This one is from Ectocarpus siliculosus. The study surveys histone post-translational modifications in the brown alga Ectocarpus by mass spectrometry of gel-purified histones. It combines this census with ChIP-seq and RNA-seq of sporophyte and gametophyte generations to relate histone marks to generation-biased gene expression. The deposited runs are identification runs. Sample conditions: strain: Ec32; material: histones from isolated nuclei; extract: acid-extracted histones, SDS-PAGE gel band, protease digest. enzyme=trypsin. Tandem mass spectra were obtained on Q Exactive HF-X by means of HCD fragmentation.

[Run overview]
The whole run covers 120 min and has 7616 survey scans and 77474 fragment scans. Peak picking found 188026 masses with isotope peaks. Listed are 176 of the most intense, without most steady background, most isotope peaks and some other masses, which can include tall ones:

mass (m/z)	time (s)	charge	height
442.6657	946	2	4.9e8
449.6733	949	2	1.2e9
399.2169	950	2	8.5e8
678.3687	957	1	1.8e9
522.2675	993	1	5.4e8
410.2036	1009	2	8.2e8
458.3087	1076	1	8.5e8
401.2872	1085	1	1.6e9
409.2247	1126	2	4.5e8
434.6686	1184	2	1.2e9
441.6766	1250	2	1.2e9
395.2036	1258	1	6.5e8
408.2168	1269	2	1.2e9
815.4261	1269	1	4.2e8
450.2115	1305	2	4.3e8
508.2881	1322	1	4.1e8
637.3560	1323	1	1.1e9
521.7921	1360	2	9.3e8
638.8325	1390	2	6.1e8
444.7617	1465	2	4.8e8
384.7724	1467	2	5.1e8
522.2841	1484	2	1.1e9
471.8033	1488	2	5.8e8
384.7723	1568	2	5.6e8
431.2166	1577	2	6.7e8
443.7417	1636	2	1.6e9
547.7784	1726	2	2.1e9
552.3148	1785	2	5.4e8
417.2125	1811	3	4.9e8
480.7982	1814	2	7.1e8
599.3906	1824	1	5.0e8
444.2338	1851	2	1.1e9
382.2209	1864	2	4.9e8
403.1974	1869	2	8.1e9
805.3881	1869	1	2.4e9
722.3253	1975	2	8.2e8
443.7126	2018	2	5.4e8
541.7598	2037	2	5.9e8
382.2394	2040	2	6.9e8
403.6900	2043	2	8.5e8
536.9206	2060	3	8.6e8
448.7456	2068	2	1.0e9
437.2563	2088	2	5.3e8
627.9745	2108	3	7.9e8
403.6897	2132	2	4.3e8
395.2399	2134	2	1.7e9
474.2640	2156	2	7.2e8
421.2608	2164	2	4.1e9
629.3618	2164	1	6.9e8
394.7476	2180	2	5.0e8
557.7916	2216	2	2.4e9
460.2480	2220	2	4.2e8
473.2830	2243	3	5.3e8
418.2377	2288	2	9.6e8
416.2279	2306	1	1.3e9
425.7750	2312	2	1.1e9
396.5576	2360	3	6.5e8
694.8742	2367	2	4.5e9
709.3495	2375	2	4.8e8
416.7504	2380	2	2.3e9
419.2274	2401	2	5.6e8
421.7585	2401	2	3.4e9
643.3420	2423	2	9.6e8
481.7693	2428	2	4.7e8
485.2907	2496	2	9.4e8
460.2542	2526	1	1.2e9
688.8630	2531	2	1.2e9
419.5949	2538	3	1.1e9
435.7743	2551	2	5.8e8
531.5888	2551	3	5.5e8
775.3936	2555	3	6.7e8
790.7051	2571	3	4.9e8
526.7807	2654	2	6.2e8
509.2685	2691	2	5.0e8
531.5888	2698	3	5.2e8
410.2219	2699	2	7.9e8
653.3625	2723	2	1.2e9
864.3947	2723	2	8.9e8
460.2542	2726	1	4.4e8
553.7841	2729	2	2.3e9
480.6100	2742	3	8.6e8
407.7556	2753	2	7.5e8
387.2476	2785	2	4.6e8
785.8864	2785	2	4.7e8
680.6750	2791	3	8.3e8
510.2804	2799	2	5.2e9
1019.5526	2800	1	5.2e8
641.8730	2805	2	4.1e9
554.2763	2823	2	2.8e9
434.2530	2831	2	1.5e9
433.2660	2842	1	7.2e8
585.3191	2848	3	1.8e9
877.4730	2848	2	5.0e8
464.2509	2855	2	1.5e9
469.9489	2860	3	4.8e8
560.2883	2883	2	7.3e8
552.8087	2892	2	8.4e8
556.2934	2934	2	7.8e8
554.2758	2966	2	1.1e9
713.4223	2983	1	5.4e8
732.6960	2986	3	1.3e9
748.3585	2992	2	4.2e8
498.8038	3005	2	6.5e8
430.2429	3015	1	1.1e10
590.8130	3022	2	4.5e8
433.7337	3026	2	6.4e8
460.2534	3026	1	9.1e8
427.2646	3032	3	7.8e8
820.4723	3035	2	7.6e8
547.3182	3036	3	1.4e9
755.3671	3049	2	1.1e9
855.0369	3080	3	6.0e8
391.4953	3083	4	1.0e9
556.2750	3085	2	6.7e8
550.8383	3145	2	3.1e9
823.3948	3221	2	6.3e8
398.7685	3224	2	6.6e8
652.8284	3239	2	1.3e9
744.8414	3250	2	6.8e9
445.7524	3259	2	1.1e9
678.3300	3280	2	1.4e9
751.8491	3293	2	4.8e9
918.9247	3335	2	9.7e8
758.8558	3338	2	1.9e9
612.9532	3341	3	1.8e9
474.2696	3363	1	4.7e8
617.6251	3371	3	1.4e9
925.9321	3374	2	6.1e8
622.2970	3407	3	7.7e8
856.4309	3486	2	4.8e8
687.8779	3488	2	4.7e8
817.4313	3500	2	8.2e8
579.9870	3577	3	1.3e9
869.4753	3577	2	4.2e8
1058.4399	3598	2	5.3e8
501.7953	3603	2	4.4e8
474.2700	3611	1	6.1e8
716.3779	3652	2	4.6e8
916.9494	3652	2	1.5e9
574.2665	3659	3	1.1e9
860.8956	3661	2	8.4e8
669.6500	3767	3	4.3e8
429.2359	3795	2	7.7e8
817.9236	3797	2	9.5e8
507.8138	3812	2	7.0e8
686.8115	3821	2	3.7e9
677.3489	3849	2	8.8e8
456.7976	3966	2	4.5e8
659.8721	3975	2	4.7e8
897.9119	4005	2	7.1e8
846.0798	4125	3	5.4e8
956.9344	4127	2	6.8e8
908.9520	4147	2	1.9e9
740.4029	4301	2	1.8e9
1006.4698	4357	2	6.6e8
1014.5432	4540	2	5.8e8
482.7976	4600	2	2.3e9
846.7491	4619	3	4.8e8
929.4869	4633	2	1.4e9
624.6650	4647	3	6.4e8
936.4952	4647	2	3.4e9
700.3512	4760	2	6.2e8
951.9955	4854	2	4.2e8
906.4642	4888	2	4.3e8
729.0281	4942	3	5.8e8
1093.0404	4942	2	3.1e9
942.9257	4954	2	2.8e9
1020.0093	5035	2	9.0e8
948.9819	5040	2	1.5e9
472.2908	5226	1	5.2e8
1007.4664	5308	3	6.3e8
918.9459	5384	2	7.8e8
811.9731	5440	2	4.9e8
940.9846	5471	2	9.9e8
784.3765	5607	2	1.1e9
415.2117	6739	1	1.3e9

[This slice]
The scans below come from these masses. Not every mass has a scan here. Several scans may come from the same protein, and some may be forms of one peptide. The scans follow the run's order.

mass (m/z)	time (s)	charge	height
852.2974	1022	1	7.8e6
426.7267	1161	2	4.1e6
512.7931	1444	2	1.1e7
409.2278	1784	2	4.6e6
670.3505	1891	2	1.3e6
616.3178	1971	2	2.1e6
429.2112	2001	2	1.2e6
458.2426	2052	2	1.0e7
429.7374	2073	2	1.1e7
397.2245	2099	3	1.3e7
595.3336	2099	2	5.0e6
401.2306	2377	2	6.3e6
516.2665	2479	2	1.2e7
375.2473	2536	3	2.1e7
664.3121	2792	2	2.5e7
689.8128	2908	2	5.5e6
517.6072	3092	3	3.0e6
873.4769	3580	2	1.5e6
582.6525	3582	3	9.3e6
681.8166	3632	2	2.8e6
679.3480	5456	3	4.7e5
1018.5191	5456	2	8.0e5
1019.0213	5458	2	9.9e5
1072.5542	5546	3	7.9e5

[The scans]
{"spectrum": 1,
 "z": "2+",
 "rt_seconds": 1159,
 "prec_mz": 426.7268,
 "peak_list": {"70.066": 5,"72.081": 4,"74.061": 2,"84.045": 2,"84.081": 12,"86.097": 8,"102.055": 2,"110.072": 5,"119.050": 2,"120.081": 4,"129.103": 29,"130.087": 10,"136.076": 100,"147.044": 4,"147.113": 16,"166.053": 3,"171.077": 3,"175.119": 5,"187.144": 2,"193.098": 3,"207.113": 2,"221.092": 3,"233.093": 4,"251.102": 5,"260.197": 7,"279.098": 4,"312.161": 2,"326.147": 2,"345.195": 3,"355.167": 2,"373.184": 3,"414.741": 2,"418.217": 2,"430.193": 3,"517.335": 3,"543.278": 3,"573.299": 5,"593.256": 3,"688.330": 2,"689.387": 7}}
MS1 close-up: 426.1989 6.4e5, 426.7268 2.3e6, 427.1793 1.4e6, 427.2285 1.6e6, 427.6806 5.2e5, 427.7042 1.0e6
Marked peaks:
y1	147.113
y2	260.197
y4	517.335
y6	689.387
y6^2	345.195
b2	221.092
b5	593.256
y1-H2O	129.103
y1-NH3	130.087
b6-H2O	688.330
a2	193.098
parent-NH3^2	418.217
int GDKE	430.193
E-H2O immonium	84.045
K-NH3 immonium	84.081
L/I immonium	86.097
E immonium	102.055
Y immonium	136.076
Candidate peptides:
1) YGDKELK (near certain)

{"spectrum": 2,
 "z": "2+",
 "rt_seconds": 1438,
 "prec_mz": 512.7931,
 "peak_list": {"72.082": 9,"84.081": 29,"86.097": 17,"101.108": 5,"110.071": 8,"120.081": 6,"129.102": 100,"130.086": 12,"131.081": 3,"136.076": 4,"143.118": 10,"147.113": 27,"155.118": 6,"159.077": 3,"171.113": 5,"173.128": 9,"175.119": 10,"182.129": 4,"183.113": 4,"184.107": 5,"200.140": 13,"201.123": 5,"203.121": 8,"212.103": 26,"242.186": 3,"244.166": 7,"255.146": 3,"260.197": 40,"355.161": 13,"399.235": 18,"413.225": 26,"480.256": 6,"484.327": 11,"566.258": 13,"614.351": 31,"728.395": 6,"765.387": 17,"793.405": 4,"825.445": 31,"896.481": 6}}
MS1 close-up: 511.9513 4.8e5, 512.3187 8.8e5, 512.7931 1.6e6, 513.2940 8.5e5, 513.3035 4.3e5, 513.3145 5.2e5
Marked peaks:
y1	147.113
y2	260.197
y6	614.351
y7	728.395
y8	825.445
y8^2	413.225
y9	896.481
b2	200.140
b8	765.387
y1-H2O	129.102
y1-NH3	130.086
y2-H2O	242.186
b2-H2O	182.129
b2-NH3	183.113
a1	101.108
int PN-CO	184.107
int PN	212.103
int PAAD	355.161
int PNPAAD	566.258
K-NH3 immonium	84.081
L/I immonium	86.097
Candidate peptides:
1) KAPNPAADIK (near certain)

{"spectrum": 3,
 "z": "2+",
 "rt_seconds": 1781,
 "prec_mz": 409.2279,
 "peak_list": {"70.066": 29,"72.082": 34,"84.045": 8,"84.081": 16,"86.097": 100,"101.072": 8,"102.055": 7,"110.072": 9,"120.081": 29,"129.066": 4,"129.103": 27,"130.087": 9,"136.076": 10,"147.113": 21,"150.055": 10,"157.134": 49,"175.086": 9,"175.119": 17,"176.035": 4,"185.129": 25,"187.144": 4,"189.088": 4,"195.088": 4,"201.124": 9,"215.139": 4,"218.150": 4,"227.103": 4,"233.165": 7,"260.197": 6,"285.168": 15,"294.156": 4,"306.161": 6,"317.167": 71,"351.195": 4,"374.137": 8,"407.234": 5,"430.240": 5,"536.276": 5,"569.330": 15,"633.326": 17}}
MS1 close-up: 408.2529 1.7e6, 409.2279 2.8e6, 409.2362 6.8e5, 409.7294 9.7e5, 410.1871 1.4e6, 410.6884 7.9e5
Marked peaks:
y1	147.113
y2	260.197
y3	407.234
y4	536.276
y5	633.326
y5^2	317.167
b2	185.129
y1-H2O	129.103
y1-NH3	130.087
y5-CH4SO	569.330
y5-CH4SO^2	285.168
a2	157.134
int PE	227.103
int PEM(ox)	374.137
P immonium	70.066
E-H2O immonium	84.045
K-NH3 immonium	84.081
L/I immonium	86.097
E immonium	102.055
Candidate peptides:
1) LAPEM(ox)LK (near certain)

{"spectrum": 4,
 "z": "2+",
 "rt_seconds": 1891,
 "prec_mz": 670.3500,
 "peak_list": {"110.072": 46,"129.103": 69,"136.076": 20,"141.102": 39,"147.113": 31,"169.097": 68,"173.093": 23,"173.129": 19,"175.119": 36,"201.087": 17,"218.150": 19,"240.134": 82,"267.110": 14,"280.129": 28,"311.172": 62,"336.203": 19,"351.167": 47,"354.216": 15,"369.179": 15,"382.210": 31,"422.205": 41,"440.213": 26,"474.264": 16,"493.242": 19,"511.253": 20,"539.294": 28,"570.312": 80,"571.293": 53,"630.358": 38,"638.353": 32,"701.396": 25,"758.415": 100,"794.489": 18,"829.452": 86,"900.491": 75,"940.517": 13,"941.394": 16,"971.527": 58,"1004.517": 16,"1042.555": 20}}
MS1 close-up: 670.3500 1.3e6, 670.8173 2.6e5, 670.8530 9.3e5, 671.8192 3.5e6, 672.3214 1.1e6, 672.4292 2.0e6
Marked peaks:
y1	147.113
y2	218.150
y5	474.264
y7	630.358
y8	701.396
y9	758.415
y10	829.452
y11	900.491
y12	971.527
y13	1042.555
y14^2	570.312
b2	201.087
b4	369.179
b5	440.213
b6	511.253
y1-H2O	129.103
b3-H2O	280.129
b4-H2O	351.167
b5-H2O	422.205
b6-H2O	493.242
a2	173.093
int AP-CO	141.102
int AP	169.097
int APA	240.134
int APAA	311.172
int PAAAA	382.210
Candidate peptides:
1) EAPAAAAGAGVNAAAK (near certain)

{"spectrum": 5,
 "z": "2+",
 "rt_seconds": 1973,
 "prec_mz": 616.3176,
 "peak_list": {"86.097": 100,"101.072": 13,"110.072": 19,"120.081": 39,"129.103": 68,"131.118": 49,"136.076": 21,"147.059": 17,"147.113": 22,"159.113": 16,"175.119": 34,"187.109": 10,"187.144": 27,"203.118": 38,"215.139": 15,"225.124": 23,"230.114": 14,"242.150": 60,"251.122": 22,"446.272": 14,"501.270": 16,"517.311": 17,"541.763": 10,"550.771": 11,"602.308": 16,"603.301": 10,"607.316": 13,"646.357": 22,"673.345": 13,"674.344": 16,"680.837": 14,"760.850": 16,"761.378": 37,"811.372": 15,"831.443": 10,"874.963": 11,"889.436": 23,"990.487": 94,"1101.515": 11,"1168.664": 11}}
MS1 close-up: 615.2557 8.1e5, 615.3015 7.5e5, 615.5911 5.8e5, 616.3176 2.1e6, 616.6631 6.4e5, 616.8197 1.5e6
Marked peaks:
y1	175.119
y4	446.272
y5	517.311
y6	646.357
y7	761.378
y8	889.436
y9	990.487
b2	242.150
y10-NH3	1101.515
y10-H2O^2	550.771
b2-NH3	225.124
parent-H2O^2	607.316
int QT	230.114
L/I immonium	86.097
Q immonium	101.072
Candidate peptides:
1) LQTQDEASLAR (near certain)

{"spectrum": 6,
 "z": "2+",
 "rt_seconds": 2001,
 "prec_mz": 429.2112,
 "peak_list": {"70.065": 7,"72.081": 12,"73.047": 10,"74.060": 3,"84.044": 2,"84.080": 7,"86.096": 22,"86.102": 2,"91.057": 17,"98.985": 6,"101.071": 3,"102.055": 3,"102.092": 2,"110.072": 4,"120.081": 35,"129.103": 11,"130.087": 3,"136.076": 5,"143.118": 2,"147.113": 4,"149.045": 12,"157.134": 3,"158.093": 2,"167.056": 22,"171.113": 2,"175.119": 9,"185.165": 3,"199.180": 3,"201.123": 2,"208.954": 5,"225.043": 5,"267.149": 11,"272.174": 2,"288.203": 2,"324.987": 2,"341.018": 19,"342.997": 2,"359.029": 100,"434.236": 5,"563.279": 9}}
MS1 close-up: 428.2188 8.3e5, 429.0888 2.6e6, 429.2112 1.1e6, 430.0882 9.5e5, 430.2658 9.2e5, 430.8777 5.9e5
Marked peaks:
y1	175.119
y4	434.236
y5	563.279
y1-NH3	158.093
a2	267.149
T immonium	74.060
E-H2O immonium	84.044
E immonium	102.055
F immonium	120.081
Candidate peptides:
1) FFETSAR (near certain)

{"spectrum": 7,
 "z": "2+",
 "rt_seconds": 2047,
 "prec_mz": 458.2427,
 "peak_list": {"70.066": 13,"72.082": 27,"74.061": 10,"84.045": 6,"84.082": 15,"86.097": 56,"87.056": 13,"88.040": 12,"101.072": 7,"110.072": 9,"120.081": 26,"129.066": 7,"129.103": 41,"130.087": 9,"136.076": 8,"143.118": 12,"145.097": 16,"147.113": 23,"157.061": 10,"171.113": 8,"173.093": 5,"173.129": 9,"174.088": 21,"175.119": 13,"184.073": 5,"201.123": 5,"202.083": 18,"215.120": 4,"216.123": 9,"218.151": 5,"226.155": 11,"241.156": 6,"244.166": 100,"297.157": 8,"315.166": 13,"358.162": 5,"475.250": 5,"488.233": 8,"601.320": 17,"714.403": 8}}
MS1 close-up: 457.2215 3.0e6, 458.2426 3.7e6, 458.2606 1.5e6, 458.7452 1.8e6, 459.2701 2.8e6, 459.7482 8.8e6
Marked peaks:
y1	147.113
y2	244.166
y4	488.233
y5	601.320
y6	714.403
b2	202.083
b3	315.166
y1-H2O	129.103
y1-NH3	130.087
y2-H2O	226.155
b2-H2O	184.073
b3-H2O	297.157
a1	87.056
a2	174.088
int SL-CO	173.129
int SL	201.123
int LED	358.162
P immonium	70.066
E-H2O immonium	84.045
K-NH3 immonium	84.082
L/I immonium	86.097
D immonium	88.040
Candidate peptides:
1) NSLLEDPK (near certain)

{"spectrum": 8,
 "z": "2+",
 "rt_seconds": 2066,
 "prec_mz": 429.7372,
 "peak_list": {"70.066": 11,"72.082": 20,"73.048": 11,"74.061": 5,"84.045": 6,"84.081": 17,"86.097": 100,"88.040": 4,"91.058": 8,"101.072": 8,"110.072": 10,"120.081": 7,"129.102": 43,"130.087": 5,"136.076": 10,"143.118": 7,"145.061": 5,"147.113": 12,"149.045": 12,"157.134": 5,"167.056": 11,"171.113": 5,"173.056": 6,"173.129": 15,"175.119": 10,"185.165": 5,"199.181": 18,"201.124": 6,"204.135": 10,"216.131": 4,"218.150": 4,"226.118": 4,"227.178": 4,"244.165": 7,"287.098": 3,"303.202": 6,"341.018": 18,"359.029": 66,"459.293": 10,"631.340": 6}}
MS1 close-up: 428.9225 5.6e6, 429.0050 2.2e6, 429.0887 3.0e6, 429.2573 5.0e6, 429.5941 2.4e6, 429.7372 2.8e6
Marked peaks:
y1	147.113
y2	204.135
y3	303.202
y5	459.293
b2	173.056
b4	287.098
y1-H2O	129.102
y1-NH3	130.087
a1	88.040
a2	145.061
V immonium	72.082
K-NH3 immonium	84.081
L/I immonium	86.097
Candidate peptides:
1) DGGGIGVVGK (near certain)

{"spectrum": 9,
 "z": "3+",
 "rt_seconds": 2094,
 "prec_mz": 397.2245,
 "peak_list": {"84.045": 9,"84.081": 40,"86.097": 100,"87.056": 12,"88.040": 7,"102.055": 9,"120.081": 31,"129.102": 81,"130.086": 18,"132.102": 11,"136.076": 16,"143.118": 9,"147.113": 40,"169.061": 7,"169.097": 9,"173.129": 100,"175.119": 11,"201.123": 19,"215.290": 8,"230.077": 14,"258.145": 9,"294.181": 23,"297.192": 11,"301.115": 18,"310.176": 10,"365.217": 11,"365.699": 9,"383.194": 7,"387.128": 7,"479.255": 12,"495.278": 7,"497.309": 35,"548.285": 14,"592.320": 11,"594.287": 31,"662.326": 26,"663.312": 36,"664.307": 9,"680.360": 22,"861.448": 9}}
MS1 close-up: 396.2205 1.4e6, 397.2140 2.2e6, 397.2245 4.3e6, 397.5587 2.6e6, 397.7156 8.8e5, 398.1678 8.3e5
Marked peaks:
y1	147.113
y2	294.181
y3	365.217
y4	479.255
y5	594.287
y8	861.448
y9^2	495.278
b2	201.123
b5	497.309
y1-H2O	129.102
y1-NH3	130.086
a2	173.129
int PA	169.097
int DN	230.077
int KPA	297.192
int DNA	301.115
int PAVD	383.194
K-NH3 immonium	84.081
L/I immonium	86.097
N immonium	87.056
D immonium	88.040
F immonium	120.081
Candidate peptides:
1) SLKPAVDNAFK (near certain)

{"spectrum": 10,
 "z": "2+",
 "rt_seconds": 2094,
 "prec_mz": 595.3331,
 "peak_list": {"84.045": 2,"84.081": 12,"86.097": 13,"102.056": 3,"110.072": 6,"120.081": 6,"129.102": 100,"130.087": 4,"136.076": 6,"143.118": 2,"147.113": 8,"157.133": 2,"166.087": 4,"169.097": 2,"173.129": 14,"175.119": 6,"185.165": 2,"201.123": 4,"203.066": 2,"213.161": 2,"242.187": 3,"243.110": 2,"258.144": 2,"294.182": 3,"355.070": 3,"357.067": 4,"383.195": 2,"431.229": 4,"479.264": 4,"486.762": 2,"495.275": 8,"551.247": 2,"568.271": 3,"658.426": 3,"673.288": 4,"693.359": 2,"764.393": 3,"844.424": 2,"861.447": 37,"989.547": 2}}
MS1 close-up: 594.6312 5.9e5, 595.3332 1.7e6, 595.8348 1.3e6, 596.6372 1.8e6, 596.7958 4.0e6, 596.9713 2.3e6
The same neutral mass as scan 9, in a different charge state and at about the same time. Recurring here: that scan's b2, y1, y2, y4, y8 and y9^2.
Marked peaks:
y1	147.113
y2	294.182
y4	479.264
y6	693.359
y7	764.393
y8	861.447
y8^2	431.229
y9	989.547
y9^2	495.275
b2	201.123
y1-H2O	129.102
y1-NH3	130.087
y8-NH3	844.424
y9-NH3^2	486.762
a2	173.129
int PAVD	383.195
int PAVDNA	568.271
K-NH3 immonium	84.081
L/I immonium	86.097
F immonium	120.081
Candidate peptides:
1) SLKPAVDNAFK (near certain)

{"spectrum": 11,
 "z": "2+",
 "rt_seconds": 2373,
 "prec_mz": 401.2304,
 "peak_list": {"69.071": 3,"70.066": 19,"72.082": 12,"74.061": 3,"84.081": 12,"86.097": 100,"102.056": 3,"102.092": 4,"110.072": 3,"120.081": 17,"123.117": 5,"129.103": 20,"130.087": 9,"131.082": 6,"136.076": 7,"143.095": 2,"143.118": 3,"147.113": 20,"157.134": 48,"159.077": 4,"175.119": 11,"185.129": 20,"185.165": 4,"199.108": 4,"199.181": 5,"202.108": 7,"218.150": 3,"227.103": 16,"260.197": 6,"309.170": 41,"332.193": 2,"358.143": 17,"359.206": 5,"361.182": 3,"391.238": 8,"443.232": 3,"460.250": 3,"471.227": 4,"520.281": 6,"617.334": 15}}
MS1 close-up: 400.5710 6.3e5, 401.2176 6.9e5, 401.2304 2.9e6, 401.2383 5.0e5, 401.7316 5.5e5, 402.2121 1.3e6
Against scan 3, this peptide measures about 16.00 Da lighter. The peaks in common include scan 3's b2, y1 and y2. Moved by the same mass, divided by the ion's charge: scan 3's y3 to 391.238, y4 to 520.281, y5 to 617.334, y5^2 to 309.170.
Marked peaks:
y1	147.113
y2	260.197
y3	391.238
y4	520.281
y5	617.334
y5^2	309.170
b2	185.129
y1-H2O	129.103
y1-NH3	130.087
a2	157.134
int PE-CO	199.108
int PE	227.103
int PEM	358.143
int PEML	471.227
P immonium	70.066
K-NH3 immonium	84.081
L/I immonium	86.097
E immonium	102.056
Candidate peptides:
1) LAPEMLK (near certain)

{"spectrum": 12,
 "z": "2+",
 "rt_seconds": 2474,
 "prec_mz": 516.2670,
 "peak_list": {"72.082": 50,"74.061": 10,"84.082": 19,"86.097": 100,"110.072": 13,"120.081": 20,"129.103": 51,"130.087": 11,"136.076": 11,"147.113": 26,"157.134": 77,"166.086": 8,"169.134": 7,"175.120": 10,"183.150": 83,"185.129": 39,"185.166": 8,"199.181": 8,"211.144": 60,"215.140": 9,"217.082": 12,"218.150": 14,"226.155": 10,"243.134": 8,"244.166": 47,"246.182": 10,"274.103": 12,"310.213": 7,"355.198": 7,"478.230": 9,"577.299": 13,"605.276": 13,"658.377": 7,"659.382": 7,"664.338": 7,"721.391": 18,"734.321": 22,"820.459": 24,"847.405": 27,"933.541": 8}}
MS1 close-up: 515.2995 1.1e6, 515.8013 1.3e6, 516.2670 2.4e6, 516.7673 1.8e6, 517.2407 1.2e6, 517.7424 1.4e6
Marked peaks:
y1	147.113
y2	246.182
y5	605.276
y6	734.321
y7	847.405
b2	185.129
y1-H2O	129.103
y1-NH3	130.087
a2	157.134
int LE-CO	215.140
int LE	243.134
V immonium	72.082
K-NH3 immonium	84.082
L/I immonium	86.097
Candidate peptides:
1) ALLEDDEVK (near certain)

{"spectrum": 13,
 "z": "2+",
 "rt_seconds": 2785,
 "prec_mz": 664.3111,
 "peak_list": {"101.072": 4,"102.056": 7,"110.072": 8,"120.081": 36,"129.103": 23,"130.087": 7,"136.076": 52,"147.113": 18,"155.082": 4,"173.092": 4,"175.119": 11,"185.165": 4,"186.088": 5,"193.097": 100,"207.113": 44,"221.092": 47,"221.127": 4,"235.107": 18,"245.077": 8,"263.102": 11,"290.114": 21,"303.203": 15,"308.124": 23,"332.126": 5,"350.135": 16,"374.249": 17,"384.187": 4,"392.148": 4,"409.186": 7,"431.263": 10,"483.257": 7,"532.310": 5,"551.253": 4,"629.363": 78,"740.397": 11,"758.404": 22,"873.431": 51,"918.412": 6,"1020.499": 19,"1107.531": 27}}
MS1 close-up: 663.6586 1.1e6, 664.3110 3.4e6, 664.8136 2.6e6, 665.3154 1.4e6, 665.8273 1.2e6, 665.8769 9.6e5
Marked peaks:
y1	147.113
y3	303.203
y5	431.263
y6	532.310
y7	629.363
y8	758.404
y9	873.431
y10	1020.499
y11	1107.531
b2	221.092
b3	308.124
y1-H2O	129.103
y1-NH3	130.087
y8-H2O	740.397
b3-H2O	290.114
a2	193.097
int GAG	186.088
int SF-CO	207.113
int SF	235.107
int DE	245.077
int FD	263.102
int SFD-H2O	332.126
int SFD	350.135
int PTGAG	384.187
int FDE	392.148
int PTGAGV	483.257
E immonium	102.056
F immonium	120.081
Y immonium	136.076
Candidate peptides:
1) GYSFDEPTGAGVK (near certain)

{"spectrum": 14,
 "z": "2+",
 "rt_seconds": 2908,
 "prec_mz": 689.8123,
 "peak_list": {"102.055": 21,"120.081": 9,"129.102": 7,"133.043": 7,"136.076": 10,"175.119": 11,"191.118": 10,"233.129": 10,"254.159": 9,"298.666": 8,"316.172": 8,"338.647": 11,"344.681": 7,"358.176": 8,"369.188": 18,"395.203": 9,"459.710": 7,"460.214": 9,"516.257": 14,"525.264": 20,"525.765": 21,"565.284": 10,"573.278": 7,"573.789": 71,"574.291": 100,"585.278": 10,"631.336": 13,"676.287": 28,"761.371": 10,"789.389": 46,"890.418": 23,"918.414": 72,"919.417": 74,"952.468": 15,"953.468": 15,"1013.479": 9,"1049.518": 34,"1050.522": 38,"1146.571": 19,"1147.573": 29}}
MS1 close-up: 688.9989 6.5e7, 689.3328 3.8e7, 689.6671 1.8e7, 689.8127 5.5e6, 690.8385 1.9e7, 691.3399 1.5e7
Marked peaks:
y9	1013.479
y1-H2O	129.102
a2	191.118
E immonium	102.055
F immonium	120.081
Y immonium	136.076
Candidate peptides:
1) AFM(ox)SDLSEAYTK (toss-up)

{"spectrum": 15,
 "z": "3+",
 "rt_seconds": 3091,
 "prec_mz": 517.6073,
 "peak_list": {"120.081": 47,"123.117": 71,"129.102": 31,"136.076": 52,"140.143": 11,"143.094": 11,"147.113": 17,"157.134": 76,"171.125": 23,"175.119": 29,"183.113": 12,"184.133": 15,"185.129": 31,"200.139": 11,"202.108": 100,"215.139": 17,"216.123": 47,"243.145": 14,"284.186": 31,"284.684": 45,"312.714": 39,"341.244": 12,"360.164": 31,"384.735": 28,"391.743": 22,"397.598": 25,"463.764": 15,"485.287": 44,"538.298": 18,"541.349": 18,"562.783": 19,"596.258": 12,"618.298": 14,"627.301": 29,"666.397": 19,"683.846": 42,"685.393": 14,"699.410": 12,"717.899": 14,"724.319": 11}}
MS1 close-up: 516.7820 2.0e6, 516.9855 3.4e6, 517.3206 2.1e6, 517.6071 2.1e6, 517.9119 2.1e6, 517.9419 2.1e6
Marked peaks:
y1	175.119
y4	538.298
y5	666.397
y9^2	562.783
y10^2	627.301
y11^2	683.846
b2	185.129
y10-H2O^2	618.298
a2	157.134
Y immonium	136.076
Candidate peptides:
1) ALLEDDEVKTYVR (near certain)

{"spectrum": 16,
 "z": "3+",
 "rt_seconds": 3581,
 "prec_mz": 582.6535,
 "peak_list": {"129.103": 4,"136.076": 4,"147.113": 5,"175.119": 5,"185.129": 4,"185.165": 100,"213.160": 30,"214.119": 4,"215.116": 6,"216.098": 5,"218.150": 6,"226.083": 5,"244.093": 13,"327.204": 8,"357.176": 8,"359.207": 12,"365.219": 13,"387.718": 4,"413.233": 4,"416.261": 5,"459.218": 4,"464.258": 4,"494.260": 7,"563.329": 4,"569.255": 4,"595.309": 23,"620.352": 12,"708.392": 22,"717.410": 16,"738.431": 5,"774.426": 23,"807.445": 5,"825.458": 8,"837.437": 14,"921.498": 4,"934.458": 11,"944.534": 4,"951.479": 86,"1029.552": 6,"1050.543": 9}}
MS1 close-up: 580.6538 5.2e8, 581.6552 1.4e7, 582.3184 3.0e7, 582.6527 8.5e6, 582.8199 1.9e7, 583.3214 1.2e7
Marked peaks:
y1	175.119
y3	416.261
y4	563.329
y5	620.352
y6	717.410
y6^2	359.207
y7	774.426
y7^2	387.718
y8	921.498
b7	738.431
b8	825.458
b8^2	413.233
b10	1029.552
b8-H2O	807.445
Candidate peptides:
1) LGRPLSNSFGPGFLQR (near certain)

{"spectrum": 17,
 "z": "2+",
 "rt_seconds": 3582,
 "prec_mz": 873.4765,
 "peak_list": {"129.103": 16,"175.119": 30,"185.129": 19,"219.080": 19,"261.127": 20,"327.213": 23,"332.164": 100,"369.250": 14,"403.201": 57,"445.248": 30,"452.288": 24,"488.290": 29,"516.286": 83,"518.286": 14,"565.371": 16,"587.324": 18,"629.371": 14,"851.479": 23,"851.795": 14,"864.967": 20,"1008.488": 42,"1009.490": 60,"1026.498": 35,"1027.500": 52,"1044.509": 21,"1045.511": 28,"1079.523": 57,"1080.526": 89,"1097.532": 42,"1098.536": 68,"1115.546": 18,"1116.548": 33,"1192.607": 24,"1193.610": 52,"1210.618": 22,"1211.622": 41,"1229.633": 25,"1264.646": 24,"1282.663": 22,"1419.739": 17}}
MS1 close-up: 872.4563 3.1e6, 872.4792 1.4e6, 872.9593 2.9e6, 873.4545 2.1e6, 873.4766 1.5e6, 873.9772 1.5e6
Marked peaks:
y1	175.119
y13	1419.739
b3	327.213
parent-NH3^2	864.967
Candidate peptides:
1) LGRPLSNSFGPGFLQR (toss-up)

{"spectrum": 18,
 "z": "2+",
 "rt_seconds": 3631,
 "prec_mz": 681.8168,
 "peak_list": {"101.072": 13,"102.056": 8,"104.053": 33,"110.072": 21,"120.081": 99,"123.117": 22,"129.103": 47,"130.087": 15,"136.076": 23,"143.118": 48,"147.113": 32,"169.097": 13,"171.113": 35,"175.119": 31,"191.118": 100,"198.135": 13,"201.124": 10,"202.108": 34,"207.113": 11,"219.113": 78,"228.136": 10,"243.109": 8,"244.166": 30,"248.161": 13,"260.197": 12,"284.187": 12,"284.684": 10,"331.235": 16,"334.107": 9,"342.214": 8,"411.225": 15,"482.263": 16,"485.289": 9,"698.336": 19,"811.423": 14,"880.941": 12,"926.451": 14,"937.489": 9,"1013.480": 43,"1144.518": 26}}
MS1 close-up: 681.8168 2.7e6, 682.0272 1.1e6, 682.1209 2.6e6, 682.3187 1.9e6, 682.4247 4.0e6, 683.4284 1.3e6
Marked peaks:
y1	147.113
y2	248.161
y3	411.225
y4	482.263
y6	698.336
y7	811.423
y8	926.451
y9	1013.480
y10	1144.518
b2	219.113
y1-H2O	129.103
y1-NH3	130.087
a2	191.118
int LS	201.124
int MSD	334.107
E immonium	102.056
M immonium	104.053
F immonium	120.081
Y immonium	136.076
Candidate peptides:
1) AFMSDLSEAYTK (near certain)

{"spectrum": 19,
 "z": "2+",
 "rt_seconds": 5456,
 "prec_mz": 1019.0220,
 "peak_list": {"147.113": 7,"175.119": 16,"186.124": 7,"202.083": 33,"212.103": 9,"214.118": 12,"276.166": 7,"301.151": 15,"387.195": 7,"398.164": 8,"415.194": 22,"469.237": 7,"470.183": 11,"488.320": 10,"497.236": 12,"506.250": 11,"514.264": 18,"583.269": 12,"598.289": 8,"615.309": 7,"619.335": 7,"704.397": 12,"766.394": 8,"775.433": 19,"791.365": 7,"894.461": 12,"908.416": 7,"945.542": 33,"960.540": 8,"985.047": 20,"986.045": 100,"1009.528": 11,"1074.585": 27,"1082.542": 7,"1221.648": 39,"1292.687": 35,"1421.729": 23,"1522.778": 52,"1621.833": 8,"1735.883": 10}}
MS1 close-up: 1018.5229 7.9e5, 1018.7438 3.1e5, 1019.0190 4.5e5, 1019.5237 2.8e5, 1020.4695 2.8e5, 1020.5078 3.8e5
Marked peaks:
y1	175.119
y2	276.166
y4	488.320
y6	704.397
y7	775.433
y9	945.542
y10	1074.585
y11	1221.648
y12	1292.687
y13	1421.729
y14	1522.778
y15	1621.833
y16	1735.883
b2	202.083
b3	301.151
b4	415.194
b5	514.264
b6	615.309
b4-NH3	398.164
b5-NH3	497.236
b6-NH3	598.289
int NV-CO	186.124
int NV	214.118
Candidate peptides:
1) SNVNVTEAFEGLATDVITR via the M+1 peak (near certain)

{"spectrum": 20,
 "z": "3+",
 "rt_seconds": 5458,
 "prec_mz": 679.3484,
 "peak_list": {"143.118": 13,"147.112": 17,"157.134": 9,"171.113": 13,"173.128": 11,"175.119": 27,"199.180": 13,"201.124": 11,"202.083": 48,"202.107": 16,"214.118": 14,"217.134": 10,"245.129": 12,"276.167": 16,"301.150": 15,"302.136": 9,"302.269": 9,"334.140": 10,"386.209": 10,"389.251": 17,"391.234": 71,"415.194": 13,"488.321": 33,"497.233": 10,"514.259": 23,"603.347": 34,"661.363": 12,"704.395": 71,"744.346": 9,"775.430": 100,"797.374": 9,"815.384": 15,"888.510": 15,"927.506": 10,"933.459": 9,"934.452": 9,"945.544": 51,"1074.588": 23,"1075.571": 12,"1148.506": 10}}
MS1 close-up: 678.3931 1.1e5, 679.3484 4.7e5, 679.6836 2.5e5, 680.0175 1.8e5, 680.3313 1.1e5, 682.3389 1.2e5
Marked peaks:
y1	175.119
y2	276.167
y3	389.251
y4	488.321
y5	603.347
y6	704.395
y7	775.430
y8	888.510
y9	945.544
y10	1074.588
b2	202.083
b3	301.150
b4	415.194
b5	514.259
b7	744.346
b8	815.384
b11	1148.506
b5-NH3	497.233
b8-H2O	797.374
int GL-CO	143.118
int GL	171.113
int VT-CO	173.128
int VT	201.124
int NV	214.118
int TEA	302.136
int FEG	334.140
Candidate peptides:
1) SNVNVTEAFEGLATDVITR (near certain)

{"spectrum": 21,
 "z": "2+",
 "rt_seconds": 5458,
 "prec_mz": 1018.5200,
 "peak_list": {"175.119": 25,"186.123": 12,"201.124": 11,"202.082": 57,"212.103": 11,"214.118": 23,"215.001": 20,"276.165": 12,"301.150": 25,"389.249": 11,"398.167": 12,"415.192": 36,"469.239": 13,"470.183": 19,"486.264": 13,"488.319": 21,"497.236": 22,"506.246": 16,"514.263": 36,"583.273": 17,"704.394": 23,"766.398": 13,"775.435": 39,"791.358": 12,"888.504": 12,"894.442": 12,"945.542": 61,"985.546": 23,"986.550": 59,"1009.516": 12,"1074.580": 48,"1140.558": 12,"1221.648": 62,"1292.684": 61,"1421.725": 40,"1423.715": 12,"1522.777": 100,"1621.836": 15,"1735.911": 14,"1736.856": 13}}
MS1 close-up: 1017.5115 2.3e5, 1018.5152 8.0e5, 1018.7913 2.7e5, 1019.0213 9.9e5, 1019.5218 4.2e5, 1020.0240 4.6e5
Same neutral mass as scan 20, in a different charge state and at about the same time. Recurring here: that scan's y1, y2, y3, y4, y6, y7, y9 and y10.
Marked peaks:
y1	175.119
y2	276.165
y3	389.249
y4	488.319
y6	704.394
y7	775.435
y9	945.542
y10	1074.580
y11	1221.648
y12	1292.684
y13	1421.725
y14	1522.777
y15	1621.836
b2	202.082
b3	301.150
b4	415.192
b5	514.263
b4-NH3	398.167
b5-NH3	497.236
a5	486.264
parent-H2O^2	1009.516
int NV-CO	186.123
int VT	201.124
int NV	214.118
Candidate peptides:
1) SNVNVTEAFEGLATDVITR (near certain)

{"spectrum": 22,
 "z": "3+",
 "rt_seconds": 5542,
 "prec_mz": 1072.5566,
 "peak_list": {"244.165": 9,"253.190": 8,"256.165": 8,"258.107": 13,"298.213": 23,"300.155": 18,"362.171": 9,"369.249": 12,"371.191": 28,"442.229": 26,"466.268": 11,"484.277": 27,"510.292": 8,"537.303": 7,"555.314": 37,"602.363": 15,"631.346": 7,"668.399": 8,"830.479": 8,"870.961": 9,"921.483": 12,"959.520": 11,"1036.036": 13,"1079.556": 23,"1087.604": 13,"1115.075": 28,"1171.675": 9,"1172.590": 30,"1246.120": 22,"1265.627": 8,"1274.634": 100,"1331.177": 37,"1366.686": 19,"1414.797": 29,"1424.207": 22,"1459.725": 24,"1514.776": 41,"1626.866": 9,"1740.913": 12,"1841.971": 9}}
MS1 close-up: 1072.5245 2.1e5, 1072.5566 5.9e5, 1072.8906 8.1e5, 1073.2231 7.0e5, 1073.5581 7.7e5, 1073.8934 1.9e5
Marked peaks:
y5	602.363
y7	830.479
y8	959.520
y10	1171.675
y13	1414.797
y15	1626.866
y17	1740.913
y17^2	870.961
y18	1841.971
y18^2	921.483
y20^2	1036.036
y21^2	1079.556
y22^2	1115.075
y23^2	1172.590
y24^2	1246.120
y25^2	1274.634
y26^2	1331.177
y27^2	1366.686
y28^2	1424.207
y29^2	1459.725
b3	298.213
b4	369.249
b5	484.277
b6	555.314
b7	668.399
y25-H2O^2	1265.627
b5-H2O	466.268
b6-H2O	537.303
int AIA	256.165
int ADA	258.107
int IAD	300.155
int AIAD	371.191
Candidate peptides:
1) LAIADALGFDASTQTGGPDGSVVLELDREVAK (near certain)

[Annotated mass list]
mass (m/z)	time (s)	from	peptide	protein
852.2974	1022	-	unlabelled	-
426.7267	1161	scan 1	YGDKELK	Plant heme peroxidase family profile domain-containing protein (D8LR83)
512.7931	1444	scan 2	KAPNPAADIK	Plant heme peroxidase family profile domain-containing protein (D8LR83)
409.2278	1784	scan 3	LAPEM(ox)LK	Plant heme peroxidase family profile domain-containing protein (D8LR83)
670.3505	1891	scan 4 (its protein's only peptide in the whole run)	EAPAAAAGAGVNAAAK	Major facilitator superfamily permease (D8LQU2) (rests on one peptide)
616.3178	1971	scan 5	LQTQDEASLAR	Rab8B
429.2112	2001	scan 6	FFETSAR	Rab8B
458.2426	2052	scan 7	NSLLEDPK	Plant heme peroxidase family profile domain-containing protein (D8LR83)
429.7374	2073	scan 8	DGGGIGVVGK	Plant heme peroxidase family profile domain-containing protein (D8LR83)
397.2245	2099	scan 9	SLKPAVDNAFK	Plant heme peroxidase family profile domain-containing protein (D8LR83)
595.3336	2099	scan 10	SLKPAVDNAFK	Plant heme peroxidase family profile domain-containing protein (D8LR83)
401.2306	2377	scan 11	LAPEMLK	Plant heme peroxidase family profile domain-containing protein (D8LR83)
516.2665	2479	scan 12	ALLEDDEVK	Plant heme peroxidase family profile domain-containing protein (D8LR83)
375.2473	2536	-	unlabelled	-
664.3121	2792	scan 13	GYSFDEPTGAGVK	Plant heme peroxidase family profile domain-containing protein (D8LR83)
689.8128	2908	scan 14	AFM(ox)SDLSEAYTK (uncertain)	Plant heme peroxidase family profile domain-containing protein (D8LR83), if the peptide is right
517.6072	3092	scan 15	ALLEDDEVKTYVR	Plant heme peroxidase family profile domain-containing protein (D8LR83)
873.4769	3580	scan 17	LGRPLSNSFGPGFLQR (uncertain)	Plant heme peroxidase family profile domain-containing protein (D8LR83), if the peptide is right
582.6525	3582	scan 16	LGRPLSNSFGPGFLQR	Plant heme peroxidase family profile domain-containing protein (D8LR83)
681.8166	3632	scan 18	AFMSDLSEAYTK	Plant heme peroxidase family profile domain-containing protein (D8LR83)
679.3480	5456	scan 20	SNVNVTEAFEGLATDVITR	Rab8B
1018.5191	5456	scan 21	SNVNVTEAFEGLATDVITR	Rab8B
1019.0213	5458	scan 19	SNVNVTEAFEGLATDVITR via the M+1 peak	Rab8B
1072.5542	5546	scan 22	LAIADALGFDASTQTGGPDGSVVLELDREVAK	Plant heme peroxidase family profile domain-containing protein (D8LR83)

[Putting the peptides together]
- Scans 1, 2, 3, 7, 8, 9, 10, 11, 12, 13, 15, 16, 18 and 22: 12 peptides of Plant heme peroxidase family profile domain-containing protein (Esi_0064_0006, D8LR83). These scans cover residues 99-105, 118-175, 219-241, 303-318, 325-347 and 355-366 of its 380 residues. Scans 14 and 17 may belong here too.
- Scans 5, 6, 19, 20 and 21: 3 peptides of Rab8B, RAB family GTPase (Rab8B, D7FME1). These scans cover residues 98-134 of its 152 residues.